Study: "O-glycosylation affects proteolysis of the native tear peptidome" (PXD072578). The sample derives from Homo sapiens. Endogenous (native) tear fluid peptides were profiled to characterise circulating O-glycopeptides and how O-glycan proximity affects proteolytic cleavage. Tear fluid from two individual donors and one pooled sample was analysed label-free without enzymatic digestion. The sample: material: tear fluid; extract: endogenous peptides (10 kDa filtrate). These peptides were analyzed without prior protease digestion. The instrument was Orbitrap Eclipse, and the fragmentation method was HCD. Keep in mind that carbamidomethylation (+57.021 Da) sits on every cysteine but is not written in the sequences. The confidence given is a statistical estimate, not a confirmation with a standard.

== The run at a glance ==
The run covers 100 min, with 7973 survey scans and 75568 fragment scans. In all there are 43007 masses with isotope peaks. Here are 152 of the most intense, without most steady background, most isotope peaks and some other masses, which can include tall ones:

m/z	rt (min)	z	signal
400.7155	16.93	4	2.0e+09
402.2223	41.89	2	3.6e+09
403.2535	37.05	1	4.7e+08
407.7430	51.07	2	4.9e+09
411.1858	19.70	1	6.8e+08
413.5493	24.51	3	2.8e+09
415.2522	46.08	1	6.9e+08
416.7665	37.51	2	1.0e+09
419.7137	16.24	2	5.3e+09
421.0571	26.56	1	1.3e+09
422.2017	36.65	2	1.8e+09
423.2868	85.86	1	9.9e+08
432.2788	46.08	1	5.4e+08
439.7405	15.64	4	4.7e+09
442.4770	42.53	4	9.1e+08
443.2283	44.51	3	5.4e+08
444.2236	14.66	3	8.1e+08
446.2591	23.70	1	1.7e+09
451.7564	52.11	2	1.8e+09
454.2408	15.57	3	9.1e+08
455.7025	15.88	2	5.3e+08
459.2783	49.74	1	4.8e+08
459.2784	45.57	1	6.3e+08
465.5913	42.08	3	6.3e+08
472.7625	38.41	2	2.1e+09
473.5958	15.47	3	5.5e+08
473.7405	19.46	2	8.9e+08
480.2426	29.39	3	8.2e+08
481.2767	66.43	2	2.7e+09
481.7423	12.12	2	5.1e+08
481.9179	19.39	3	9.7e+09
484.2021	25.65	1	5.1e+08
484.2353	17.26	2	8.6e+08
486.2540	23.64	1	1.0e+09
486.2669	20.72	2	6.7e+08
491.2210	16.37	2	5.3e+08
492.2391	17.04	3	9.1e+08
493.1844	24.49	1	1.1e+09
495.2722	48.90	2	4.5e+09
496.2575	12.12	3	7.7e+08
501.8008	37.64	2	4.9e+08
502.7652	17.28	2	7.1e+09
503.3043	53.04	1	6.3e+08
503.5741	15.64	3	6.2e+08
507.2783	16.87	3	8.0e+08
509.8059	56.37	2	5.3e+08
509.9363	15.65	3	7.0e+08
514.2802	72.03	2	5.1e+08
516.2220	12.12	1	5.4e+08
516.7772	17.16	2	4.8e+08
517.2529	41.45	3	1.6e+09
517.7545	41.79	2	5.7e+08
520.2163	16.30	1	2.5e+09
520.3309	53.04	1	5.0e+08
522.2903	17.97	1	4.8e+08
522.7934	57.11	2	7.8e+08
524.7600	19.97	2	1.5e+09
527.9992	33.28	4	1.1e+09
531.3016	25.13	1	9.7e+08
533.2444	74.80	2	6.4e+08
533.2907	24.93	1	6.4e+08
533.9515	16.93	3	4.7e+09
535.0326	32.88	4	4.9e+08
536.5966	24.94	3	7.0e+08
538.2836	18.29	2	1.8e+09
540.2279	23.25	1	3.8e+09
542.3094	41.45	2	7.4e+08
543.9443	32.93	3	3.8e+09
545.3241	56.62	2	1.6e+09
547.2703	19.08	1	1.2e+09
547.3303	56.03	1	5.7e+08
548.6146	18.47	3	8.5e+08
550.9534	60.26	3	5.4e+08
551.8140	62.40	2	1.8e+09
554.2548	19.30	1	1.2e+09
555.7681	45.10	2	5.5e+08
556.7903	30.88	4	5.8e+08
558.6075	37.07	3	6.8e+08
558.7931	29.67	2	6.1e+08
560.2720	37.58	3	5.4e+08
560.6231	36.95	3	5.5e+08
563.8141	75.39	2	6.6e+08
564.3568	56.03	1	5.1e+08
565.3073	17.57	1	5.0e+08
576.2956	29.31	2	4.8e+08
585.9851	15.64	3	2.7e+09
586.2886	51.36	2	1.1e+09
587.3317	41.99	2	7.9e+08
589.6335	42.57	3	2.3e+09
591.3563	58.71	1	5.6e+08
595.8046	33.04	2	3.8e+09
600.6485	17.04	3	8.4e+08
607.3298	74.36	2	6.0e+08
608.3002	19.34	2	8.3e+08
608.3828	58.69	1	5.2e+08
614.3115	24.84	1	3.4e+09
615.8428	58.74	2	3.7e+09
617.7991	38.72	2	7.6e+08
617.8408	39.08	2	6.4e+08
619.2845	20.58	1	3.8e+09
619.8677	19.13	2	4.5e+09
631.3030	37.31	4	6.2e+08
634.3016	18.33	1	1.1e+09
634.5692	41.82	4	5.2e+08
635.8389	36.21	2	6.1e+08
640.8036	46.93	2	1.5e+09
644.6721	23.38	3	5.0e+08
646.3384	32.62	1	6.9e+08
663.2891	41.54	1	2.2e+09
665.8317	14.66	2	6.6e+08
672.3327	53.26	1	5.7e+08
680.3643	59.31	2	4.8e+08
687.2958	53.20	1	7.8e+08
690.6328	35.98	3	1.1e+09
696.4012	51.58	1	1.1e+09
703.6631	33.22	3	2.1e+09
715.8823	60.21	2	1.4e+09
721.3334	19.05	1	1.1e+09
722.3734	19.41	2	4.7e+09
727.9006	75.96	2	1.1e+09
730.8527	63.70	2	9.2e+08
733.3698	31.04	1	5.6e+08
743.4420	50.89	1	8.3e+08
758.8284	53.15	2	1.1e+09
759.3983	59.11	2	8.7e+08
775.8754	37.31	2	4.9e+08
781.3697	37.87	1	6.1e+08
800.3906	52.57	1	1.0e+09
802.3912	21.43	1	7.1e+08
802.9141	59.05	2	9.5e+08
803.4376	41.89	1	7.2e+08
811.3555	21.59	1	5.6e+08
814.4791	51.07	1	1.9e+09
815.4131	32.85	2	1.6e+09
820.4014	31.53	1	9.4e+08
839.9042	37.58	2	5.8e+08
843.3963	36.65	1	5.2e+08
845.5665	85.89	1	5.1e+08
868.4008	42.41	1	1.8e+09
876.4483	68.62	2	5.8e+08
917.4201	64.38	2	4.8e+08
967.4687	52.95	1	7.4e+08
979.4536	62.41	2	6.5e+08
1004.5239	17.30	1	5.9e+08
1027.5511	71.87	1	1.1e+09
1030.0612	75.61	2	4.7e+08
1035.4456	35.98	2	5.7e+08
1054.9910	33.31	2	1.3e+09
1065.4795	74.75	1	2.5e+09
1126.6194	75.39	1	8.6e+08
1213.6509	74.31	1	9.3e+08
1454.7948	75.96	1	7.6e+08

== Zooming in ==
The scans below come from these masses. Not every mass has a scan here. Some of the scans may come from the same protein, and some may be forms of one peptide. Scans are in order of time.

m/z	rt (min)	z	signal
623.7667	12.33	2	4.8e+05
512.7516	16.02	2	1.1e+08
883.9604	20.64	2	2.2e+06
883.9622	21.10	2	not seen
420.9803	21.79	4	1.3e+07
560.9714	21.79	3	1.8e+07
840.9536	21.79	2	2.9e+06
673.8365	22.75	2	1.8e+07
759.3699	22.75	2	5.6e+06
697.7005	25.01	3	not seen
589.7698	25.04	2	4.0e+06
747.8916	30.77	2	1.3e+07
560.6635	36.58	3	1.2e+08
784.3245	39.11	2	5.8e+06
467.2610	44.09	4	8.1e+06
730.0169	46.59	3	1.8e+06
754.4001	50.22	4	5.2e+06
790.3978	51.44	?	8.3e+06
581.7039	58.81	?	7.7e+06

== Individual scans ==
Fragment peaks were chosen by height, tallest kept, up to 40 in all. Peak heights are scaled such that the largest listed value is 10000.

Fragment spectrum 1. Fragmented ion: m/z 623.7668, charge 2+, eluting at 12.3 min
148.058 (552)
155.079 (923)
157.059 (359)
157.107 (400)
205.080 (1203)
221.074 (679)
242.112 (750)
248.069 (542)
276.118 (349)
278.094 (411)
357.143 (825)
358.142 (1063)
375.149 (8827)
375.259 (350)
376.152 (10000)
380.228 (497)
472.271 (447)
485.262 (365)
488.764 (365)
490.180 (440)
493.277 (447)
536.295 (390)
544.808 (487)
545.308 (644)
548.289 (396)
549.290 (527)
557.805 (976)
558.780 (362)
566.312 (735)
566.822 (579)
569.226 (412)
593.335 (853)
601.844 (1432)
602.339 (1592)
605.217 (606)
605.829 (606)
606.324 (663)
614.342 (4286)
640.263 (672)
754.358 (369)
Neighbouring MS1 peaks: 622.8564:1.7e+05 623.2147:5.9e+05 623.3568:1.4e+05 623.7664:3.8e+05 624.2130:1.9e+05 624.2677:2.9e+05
Candidates, best first: no reliable match

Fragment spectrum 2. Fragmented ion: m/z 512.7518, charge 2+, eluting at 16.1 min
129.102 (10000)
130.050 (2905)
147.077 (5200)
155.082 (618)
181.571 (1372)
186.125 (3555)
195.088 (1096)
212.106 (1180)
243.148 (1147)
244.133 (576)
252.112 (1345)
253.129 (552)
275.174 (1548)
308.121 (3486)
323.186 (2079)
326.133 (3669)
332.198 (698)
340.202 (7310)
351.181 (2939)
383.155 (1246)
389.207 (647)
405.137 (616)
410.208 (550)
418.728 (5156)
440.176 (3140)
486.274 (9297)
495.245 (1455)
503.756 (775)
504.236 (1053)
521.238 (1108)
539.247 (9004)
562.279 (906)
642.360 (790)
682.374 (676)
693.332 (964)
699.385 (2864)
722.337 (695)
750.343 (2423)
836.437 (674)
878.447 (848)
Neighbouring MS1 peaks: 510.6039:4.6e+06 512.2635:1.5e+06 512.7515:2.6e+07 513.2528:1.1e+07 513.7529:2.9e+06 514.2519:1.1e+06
Candidates, best first: no reliable match

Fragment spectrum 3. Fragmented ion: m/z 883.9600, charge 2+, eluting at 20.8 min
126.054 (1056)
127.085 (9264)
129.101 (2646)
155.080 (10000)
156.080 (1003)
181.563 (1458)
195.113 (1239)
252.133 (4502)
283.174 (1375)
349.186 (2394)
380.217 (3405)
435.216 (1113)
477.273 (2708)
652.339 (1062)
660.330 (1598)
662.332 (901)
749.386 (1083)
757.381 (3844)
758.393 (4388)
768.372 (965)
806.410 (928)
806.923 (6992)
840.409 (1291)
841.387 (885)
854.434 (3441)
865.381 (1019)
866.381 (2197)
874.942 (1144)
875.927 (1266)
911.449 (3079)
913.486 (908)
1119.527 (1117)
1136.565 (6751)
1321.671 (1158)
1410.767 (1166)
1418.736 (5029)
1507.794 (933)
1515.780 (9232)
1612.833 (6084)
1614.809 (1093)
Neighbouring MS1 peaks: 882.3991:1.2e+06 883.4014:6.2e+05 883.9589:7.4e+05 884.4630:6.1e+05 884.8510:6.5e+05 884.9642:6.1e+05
Candidates, best first:
* GPPPPGKPQGPPPQGGSKS (secure, 99%)
Explained peaks: {"a2": 127.085, "b2": 155.080, "internal-PP": 195.113, "b3": 252.133, "internal-PGK": 283.174, "b4": 349.186, "y5": 435.216, "y14-H2O^2+": 652.339, "y7": 660.330, "y16-H2O^2+": 749.386, "y8": 757.381, "y16^2+": 758.393, "y17^2+": 806.923, "y9": 854.434, "p-H2O^2+": 874.942, "y10": 911.449, "b10": 913.486, "y12-NH3": 1119.527, "y12": 1136.565, "y14": 1321.671, "y15": 1418.736, "y16": 1515.780, "y17": 1612.833}

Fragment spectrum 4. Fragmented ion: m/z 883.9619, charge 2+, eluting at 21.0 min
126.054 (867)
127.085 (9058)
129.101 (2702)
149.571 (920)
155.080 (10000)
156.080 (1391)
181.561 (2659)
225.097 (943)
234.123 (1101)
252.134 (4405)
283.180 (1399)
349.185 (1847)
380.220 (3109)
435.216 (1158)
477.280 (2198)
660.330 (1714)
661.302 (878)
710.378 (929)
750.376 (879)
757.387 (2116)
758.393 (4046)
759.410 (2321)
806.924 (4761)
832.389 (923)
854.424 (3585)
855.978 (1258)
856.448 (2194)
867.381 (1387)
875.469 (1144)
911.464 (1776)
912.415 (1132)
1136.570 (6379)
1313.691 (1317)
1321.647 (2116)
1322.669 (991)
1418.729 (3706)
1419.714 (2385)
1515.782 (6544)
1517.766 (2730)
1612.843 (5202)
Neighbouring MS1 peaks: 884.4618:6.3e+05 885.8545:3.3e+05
Same precursor as scan 3 and at about the same time. Shared peaks include that scan's y9, y10, y12, y15, y16, y16^2+, y17 and y17^2+.
Candidates, best first:
* GPPPPGKPQGPPPQGGSKS (secure, 99%)
Explained peaks: {"a2": 127.085, "b2": 155.080, "b3-H2O": 234.123, "b3": 252.134, "b4": 349.185, "y5": 435.216, "internal-PPPGK": 477.280, "y7": 660.330, "y8": 757.387, "y16^2+": 758.393, "y17^2+": 806.924, "y9": 854.424, "y10": 911.464, "y12": 1136.570, "y15": 1418.729, "y16": 1515.782, "y17": 1612.843}

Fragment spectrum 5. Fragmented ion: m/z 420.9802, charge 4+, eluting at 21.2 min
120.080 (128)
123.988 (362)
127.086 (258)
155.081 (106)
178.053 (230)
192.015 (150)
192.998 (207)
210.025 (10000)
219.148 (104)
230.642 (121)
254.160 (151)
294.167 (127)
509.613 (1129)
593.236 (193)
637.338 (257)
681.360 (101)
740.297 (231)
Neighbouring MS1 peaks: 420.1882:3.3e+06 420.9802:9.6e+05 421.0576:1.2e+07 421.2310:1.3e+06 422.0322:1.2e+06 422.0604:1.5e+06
Candidates, best first:
* GPPRPPQGGRPSRPPQ (uncertain, 60%)
Explained peaks: {"a2": 127.086, "b2": 155.081, "y14^3+": 509.613, "y12^2+": 637.338, "y6": 681.360}

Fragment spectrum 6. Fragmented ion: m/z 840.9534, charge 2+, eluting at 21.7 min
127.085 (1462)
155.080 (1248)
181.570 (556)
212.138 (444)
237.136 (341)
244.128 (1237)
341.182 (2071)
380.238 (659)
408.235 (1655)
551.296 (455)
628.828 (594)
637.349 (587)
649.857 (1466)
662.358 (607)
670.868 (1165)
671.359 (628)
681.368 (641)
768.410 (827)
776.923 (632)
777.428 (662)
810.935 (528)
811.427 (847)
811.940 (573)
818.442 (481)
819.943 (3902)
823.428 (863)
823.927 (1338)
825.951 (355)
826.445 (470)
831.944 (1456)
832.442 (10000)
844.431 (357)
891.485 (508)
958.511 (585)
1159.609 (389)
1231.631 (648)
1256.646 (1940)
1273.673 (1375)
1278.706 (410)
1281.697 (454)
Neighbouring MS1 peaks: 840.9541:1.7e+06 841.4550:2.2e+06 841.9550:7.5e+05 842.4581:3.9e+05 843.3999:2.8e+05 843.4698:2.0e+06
Candidates, best first:
* GPPRPPQGGRPSRPPQ (probable, 90%)
Explained peaks: {"a2": 127.085, "b2": 155.080, "y2": 244.128, "y3": 341.182, "a4": 380.238, "b4": 408.235, "y12-NH3^2+": 628.828, "y12^2+": 637.349, "b13-NH3^2+": 662.358, "b13^2+": 670.868, "y6": 681.368, "p-H2O^2+": 831.944, "p-NH3^2+": 832.442, "b9": 844.431, "y11-NH3": 1159.609, "y12-NH3": 1256.646, "y12": 1273.673}

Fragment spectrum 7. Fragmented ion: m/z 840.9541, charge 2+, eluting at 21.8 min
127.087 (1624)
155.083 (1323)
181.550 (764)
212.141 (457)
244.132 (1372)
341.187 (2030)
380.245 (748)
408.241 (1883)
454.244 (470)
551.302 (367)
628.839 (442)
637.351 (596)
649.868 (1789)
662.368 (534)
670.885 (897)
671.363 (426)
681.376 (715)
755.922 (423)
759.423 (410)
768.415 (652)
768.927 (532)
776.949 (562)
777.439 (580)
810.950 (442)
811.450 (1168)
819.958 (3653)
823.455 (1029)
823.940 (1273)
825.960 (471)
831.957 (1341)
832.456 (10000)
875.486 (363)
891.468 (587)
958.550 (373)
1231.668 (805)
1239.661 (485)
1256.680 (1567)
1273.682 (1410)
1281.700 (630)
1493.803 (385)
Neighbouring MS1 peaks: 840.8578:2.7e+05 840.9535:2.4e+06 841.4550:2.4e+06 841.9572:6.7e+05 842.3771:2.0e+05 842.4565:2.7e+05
The same precursor as scan 6 and at about the same time. Shared peaks include scan 6's b2, b4, y2, y3, y6, y12 and y12^2+.
Candidates, best first:
* GPPRPPQGGRPSRPPQ (probable, 90%)
Explained peaks: {"a2": 127.087, "b2": 155.083, "y2": 244.132, "y3": 341.187, "a4": 380.245, "b4": 408.241, "y12-NH3^2+": 628.839, "y12^2+": 637.351, "b13-NH3^2+": 662.368, "b13^2+": 670.885, "y6": 681.376, "b15-NH3^2+": 759.423, "p-H2O^2+": 831.957, "p-NH3^2+": 832.456, "y12-NH3": 1256.680, "y12": 1273.682}

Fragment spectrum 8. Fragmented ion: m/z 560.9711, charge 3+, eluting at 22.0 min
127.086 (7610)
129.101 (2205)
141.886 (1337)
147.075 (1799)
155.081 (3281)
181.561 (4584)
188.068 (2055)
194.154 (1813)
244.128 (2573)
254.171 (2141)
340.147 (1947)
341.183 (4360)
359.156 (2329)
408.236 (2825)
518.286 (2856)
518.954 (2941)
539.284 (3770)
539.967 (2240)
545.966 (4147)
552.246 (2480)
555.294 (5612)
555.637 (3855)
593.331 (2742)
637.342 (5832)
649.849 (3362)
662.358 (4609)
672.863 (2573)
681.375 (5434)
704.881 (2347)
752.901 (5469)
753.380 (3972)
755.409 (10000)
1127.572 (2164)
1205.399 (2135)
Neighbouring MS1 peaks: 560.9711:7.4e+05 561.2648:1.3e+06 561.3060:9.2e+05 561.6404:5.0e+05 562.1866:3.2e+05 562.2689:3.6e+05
The same neutral mass as scan 6, at another charge and at about the same time. Recurring here: scan 6's b2, b4, y2, y3, y6 and y12^2+.
Candidates, best first:
* GPPRPPQGGRPSRPPQ (probable, 90%)
Explained peaks: {"a2": 127.086, "y1": 147.075, "b2": 155.081, "y2": 244.128, "y3": 341.183, "b4": 408.236, "p-NH3^3+": 555.294, "y12^2+": 637.342, "b13-NH3^2+": 662.358, "y6": 681.375, "y14-NH3^2+": 755.409}

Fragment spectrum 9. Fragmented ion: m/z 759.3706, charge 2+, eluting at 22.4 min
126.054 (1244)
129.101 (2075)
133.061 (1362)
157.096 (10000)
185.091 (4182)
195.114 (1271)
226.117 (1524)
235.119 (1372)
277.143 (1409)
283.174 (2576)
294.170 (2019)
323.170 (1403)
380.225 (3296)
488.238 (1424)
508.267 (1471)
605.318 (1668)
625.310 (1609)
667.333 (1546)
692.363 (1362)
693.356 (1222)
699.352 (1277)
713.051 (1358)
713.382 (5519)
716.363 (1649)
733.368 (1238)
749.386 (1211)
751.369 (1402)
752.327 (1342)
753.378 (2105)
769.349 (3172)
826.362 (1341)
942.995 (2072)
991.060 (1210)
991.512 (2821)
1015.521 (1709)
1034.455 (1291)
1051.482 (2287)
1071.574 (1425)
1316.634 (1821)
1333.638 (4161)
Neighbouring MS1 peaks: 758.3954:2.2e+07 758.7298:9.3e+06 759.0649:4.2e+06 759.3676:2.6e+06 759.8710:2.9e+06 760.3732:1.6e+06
Candidates, best first:
* SPPGKPQGPPQQEGN (probable, 90%)
Explained peaks: {"y1": 133.061, "a2": 157.096, "b2": 185.091, "internal-PP": 195.114, "internal-PQ": 226.117, "internal-PGK": 283.174, "internal-PPQ": 323.170, "y13^2+": 667.333, "b7": 692.363, "b14^2+": 693.356, "b8": 749.386, "y7-NH3": 752.327, "y7": 769.349, "y8": 826.362, "y10-NH3": 1034.455, "y10": 1051.482, "b11": 1071.574, "y13-NH3": 1316.634, "y13": 1333.638}

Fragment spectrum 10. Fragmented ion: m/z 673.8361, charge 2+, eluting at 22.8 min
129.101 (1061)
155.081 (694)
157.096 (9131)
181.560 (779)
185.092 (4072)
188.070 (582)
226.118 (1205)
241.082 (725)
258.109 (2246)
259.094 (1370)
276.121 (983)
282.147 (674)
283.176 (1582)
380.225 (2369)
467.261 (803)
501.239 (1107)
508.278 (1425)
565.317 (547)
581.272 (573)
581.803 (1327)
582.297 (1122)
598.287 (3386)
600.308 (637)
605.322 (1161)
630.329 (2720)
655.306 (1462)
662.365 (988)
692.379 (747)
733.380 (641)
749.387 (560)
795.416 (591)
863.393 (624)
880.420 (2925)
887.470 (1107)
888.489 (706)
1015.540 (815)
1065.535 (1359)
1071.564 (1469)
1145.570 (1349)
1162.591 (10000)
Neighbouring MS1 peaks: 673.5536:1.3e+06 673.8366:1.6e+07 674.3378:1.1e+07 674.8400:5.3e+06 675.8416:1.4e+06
Relative to scan 9, this peptide measures about 171.07 Da lighter. Recurring here: scan 9's b2, b7, b8 and b11. Moved by the same mass, divided by the ion's charge: that scan's y7 to 598.287 (y5 here), y8 to 655.306 (y6 here), y10 to 880.420 (y8 here), y13 to 1162.591 (y11 here), y13^2+ to 581.803 (y11^2+ here).
Candidates, best first:
* SPPGKPQGPPQQE (secure, 99%)
Explained peaks: {"internal-PG": 155.081, "a2": 157.096, "b2": 185.092, "internal-PQ": 226.118, "y2-H2O": 258.109, "y2-NH3": 259.094, "y2": 276.121, "b3": 282.147, "internal-PGK": 283.176, "b5": 467.261, "y4": 501.239, "y11^2+": 581.803, "y5": 598.287, "b12^2+": 600.308, "y12^2+": 630.329, "y6": 655.306, "b7": 692.379, "b8": 749.387, "y8-NH3": 863.393, "y8": 880.420, "y10": 1065.535, "b11": 1071.564, "y11-NH3": 1145.570, "y11": 1162.591}

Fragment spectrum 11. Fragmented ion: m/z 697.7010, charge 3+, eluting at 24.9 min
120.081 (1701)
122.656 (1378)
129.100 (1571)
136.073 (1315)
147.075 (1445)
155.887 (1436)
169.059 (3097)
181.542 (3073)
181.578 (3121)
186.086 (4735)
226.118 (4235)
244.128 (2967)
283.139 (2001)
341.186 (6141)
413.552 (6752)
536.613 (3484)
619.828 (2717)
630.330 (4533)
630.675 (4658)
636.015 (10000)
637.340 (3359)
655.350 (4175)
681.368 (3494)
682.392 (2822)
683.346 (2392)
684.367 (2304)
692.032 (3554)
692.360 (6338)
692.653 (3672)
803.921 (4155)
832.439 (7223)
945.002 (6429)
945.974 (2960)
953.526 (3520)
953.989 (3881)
Against scan 7, this peptide measures about 410.19 Da heavier. Shared peaks include that scan's y2, y3, y6 and y12^2+.
Candidates, best first:
* GQPQGPPRPPQGGRPSRPPQ (probable, 90%)
Explained peaks: {"y1": 147.075, "b2-NH3": 169.059, "b2": 186.086, "y2-H2O": 226.118, "y2": 244.128, "b3": 283.139, "y3": 341.186, "y12^2+": 637.340, "y6": 681.368, "p-NH3^3+": 692.032, "p-NH3^3+ isotope": 692.360, "y15-NH3^2+": 803.921, "y16-NH3^2+": 832.439, "y18-NH3^2+": 945.002, "y18^2+": 953.526}

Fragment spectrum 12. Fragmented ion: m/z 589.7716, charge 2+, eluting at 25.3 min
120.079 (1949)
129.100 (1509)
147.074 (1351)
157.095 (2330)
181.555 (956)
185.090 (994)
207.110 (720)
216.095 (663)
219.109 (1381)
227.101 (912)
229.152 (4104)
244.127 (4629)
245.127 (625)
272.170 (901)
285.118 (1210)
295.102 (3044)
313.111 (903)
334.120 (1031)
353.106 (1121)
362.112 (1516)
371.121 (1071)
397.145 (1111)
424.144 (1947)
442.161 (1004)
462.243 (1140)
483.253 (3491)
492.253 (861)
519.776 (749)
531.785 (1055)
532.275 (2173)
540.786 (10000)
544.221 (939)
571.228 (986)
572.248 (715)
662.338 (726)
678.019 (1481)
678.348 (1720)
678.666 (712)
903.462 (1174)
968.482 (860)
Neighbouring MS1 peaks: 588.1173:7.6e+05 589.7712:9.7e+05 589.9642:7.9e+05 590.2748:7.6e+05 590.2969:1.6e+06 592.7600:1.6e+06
Candidates, best first: not identified

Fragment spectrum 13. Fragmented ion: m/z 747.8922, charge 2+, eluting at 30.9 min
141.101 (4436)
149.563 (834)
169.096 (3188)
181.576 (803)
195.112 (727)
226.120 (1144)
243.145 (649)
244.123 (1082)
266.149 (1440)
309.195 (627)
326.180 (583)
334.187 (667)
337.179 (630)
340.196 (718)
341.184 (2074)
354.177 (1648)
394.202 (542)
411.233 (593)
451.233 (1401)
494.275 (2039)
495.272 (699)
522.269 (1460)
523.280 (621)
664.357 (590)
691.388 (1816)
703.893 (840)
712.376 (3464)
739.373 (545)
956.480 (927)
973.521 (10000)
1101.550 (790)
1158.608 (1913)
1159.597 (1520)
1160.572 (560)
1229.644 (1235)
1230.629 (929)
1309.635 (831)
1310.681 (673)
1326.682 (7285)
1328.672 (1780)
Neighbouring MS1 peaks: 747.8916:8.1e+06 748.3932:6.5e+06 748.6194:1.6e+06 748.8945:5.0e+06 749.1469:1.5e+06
Candidates, best first:
* APPAGQPQGPPRPPQ (secure, 99%)
Explained peaks: {"a2": 141.101, "b2": 169.096, "internal-PP": 195.112, "y2-H2O": 226.120, "b3": 266.149, "y3": 341.184, "internal-QPQ": 354.177, "b5": 394.202, "internal-PPAGQ": 451.233, "a6": 494.275, "b6": 522.269, "y6": 691.388, "y14^2+": 712.376, "p-NH3^2+": 739.373, "y9-NH3": 956.480, "y9": 973.521, "y11": 1158.608, "y12": 1229.644, "y13": 1326.682}

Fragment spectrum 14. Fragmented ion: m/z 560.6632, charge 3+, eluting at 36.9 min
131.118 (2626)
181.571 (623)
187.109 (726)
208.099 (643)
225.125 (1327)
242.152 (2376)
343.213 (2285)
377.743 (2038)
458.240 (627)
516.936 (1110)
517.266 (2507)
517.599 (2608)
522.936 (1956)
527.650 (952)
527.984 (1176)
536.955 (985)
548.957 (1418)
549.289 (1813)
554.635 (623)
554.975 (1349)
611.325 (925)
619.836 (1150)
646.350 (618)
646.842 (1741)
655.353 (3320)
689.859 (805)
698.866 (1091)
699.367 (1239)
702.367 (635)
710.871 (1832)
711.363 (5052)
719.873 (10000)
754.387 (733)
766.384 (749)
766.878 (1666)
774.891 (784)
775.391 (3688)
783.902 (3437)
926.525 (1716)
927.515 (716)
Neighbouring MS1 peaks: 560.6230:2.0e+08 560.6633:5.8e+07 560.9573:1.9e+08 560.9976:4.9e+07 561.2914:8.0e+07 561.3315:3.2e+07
Candidates, best first: none found

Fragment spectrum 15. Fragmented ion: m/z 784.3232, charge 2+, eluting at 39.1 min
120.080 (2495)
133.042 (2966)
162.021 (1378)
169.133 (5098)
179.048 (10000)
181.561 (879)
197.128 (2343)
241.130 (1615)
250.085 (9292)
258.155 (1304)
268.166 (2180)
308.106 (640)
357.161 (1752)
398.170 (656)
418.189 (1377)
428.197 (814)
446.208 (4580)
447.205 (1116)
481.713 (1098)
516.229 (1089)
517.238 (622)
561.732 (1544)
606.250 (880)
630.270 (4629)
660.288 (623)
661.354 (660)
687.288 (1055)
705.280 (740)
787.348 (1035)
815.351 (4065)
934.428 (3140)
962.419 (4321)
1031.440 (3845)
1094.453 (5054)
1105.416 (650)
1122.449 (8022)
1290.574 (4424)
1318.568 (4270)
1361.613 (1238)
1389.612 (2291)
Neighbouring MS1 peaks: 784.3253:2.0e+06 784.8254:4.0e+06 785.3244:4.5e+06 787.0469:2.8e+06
Candidates, best first:
* TRCPDGQFCPVAC (secure, 99%)
Explained peaks: {"imm F": 120.080, "imm C(cam)": 133.042, "internal-PV-CO": 169.133, "y1": 179.048, "internal-PV": 197.128, "b2-NH3": 241.130, "y2": 250.085, "b2": 258.155, "internal-PVA": 268.166, "internal-FC": 308.106, "internal-CPV": 357.161, "internal-PDGQ": 398.170, "b3": 418.189, "y4-H2O": 428.197, "y4": 446.208, "b8^2+": 481.713, "b9^2+": 561.732, "b5": 630.270, "b6": 687.288, "b7": 815.351, "a8": 934.428, "b8": 962.419, "a9": 1094.453, "b9-NH3": 1105.416, "b9": 1122.449, "a11": 1290.574, "b11": 1318.568, "a12": 1361.613, "b12": 1389.612}

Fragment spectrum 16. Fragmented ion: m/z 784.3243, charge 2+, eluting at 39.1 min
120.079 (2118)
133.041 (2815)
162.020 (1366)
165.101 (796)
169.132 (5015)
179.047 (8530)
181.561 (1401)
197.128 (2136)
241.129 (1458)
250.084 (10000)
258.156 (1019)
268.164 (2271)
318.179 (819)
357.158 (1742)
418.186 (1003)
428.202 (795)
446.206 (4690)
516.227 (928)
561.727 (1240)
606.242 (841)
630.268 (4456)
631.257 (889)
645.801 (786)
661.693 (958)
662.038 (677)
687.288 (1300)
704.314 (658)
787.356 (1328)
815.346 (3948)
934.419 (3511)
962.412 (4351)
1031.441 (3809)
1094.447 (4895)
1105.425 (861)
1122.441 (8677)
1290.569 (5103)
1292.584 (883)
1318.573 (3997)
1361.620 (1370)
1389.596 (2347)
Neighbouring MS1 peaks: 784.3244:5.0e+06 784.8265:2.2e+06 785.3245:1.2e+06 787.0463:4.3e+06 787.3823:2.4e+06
The same precursor as scan 15 and at about the same time. Shared peaks include that scan's b8, b9, b9^2+, b11, b12, y1, y2 and y4.
Candidates, best first:
* TRCPDGQFCPVAC (secure, 99%)
Explained peaks: {"imm F": 120.079, "imm C(cam)": 133.041, "internal-PV-CO": 169.132, "y1": 179.047, "internal-PV": 197.128, "b2-NH3": 241.129, "y2": 250.084, "b2": 258.156, "internal-PVA": 268.164, "internal-CPV": 357.158, "b3": 418.186, "y4": 446.206, "b9^2+": 561.727, "y5": 606.242, "b5": 630.268, "b6": 687.288, "a7": 787.356, "b7": 815.346, "a8": 934.419, "b8": 962.412, "a9": 1094.447, "b9-NH3": 1105.425, "b9": 1122.441, "a11": 1290.569, "b11": 1318.573, "b12": 1389.596}

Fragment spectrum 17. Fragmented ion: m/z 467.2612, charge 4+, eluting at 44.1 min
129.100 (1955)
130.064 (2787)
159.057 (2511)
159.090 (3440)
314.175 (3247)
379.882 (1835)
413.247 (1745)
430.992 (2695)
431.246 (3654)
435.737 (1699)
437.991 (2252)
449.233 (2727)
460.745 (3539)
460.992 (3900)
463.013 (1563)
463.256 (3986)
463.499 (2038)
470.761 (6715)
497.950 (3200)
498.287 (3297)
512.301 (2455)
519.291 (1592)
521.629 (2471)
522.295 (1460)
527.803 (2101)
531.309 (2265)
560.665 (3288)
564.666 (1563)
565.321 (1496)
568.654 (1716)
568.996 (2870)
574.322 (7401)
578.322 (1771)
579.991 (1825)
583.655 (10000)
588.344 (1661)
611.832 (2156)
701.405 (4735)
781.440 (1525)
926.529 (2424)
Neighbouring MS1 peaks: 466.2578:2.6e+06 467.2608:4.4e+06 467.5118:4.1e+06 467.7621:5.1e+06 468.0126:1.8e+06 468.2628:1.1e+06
Candidates, best first: no confident match

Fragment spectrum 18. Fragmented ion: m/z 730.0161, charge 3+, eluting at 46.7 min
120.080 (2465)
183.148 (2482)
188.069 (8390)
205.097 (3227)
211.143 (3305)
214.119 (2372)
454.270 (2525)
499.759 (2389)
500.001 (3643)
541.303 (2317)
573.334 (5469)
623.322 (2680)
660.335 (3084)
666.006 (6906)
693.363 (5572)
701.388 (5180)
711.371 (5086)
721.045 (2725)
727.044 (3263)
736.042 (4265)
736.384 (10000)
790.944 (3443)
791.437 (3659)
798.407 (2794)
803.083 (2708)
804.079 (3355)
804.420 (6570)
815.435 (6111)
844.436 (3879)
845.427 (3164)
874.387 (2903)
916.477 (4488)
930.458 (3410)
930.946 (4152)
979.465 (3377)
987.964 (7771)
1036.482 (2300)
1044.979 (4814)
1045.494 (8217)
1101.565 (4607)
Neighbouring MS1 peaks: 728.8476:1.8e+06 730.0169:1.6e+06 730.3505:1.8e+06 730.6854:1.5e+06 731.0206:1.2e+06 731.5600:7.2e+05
Candidates, best first:
* VNDGDMRLADGGATNQGRVEI (probable, 90%)
Explained peaks: {"b2": 214.119, "y5": 573.334, "y6": 701.388, "y7-NH3": 798.407, "y7": 815.435, "y16^2+": 844.436, "y8": 916.477, "y18^2+": 930.458, "y19-NH3^2+": 979.465, "y19^2+": 987.964, "y20-NH3^2+": 1036.482, "y20^2+": 1044.979, "y11": 1101.565}

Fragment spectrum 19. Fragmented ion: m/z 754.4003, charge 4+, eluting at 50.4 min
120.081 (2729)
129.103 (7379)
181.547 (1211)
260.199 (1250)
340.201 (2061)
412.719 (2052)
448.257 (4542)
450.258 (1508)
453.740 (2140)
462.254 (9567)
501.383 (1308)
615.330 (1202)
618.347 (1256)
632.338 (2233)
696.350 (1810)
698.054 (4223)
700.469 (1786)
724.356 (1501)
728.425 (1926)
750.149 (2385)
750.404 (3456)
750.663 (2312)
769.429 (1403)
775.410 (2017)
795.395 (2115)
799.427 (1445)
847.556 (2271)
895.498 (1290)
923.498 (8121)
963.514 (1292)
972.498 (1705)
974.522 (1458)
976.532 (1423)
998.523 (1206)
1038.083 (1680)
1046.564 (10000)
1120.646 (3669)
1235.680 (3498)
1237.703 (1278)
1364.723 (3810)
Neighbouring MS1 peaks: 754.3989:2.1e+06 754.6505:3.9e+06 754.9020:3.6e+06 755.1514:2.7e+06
Candidates, best first:
* KTPEESWVVFRRYTDFSRLNDKLK (uncertain, 60%)
Explained peaks: {"imm F": 120.081, "y1-H2O": 129.103, "y2": 260.199, "y10^2+": 618.347, "p-NH3^4+": 750.149, "y12^2+": 750.404, "y9": 1120.646, "y10": 1235.680}

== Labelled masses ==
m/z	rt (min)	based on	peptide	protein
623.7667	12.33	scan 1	no label	-
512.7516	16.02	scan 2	no label	-
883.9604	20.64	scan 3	GPPPPGKPQGPPPQGGSKS	PRB2
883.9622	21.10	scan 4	GPPPPGKPQGPPPQGGSKS	PRB2
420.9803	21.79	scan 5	GPPRPPQGGRPSRPPQ (uncertain)	PRB2 (or a close relative), if the peptide is right
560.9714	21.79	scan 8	GPPRPPQGGRPSRPPQ	PRB2 (or a close relative)
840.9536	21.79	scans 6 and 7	GPPRPPQGGRPSRPPQ	PRB2 (or a close relative)
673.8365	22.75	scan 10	SPPGKPQGPPQQE	PRB2 (or a close relative)
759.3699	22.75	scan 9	SPPGKPQGPPQQEGN	PRB2 (or a close relative)
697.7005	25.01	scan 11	GQPQGPPRPPQGGRPSRPPQ	PRB2 (or a close relative)
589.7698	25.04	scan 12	no label	-
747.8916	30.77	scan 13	APPAGQPQGPPRPPQ	PRB2 (or a close relative)
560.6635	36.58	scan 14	no label	-
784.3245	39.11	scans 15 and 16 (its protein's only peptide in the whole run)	TRCPDGQFCPVAC	GRN (rests on one peptide)
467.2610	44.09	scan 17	no label	-
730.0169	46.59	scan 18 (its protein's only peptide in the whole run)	VNDGDMRLADGGATNQGRVEI	LGALS3BP (rests on one peptide)
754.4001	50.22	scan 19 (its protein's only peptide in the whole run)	KTPEESWVVFRRYTDFSRLNDKLK (uncertain)	SNX16, if the peptide is right (rests on one peptide)
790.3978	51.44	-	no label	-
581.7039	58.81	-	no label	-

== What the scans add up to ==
- Scans 3, 4, 6, 7, 8, 9, 10, 11 and 13: 6 peptides of Basic salivary proline-rich protein 2 (PRB2, P02812). These scans cover residues 276-294, 361-375 and 393-416 of its 416 residues. 5 of the peptides could also come from a close relative. Scan 5 may belong here too.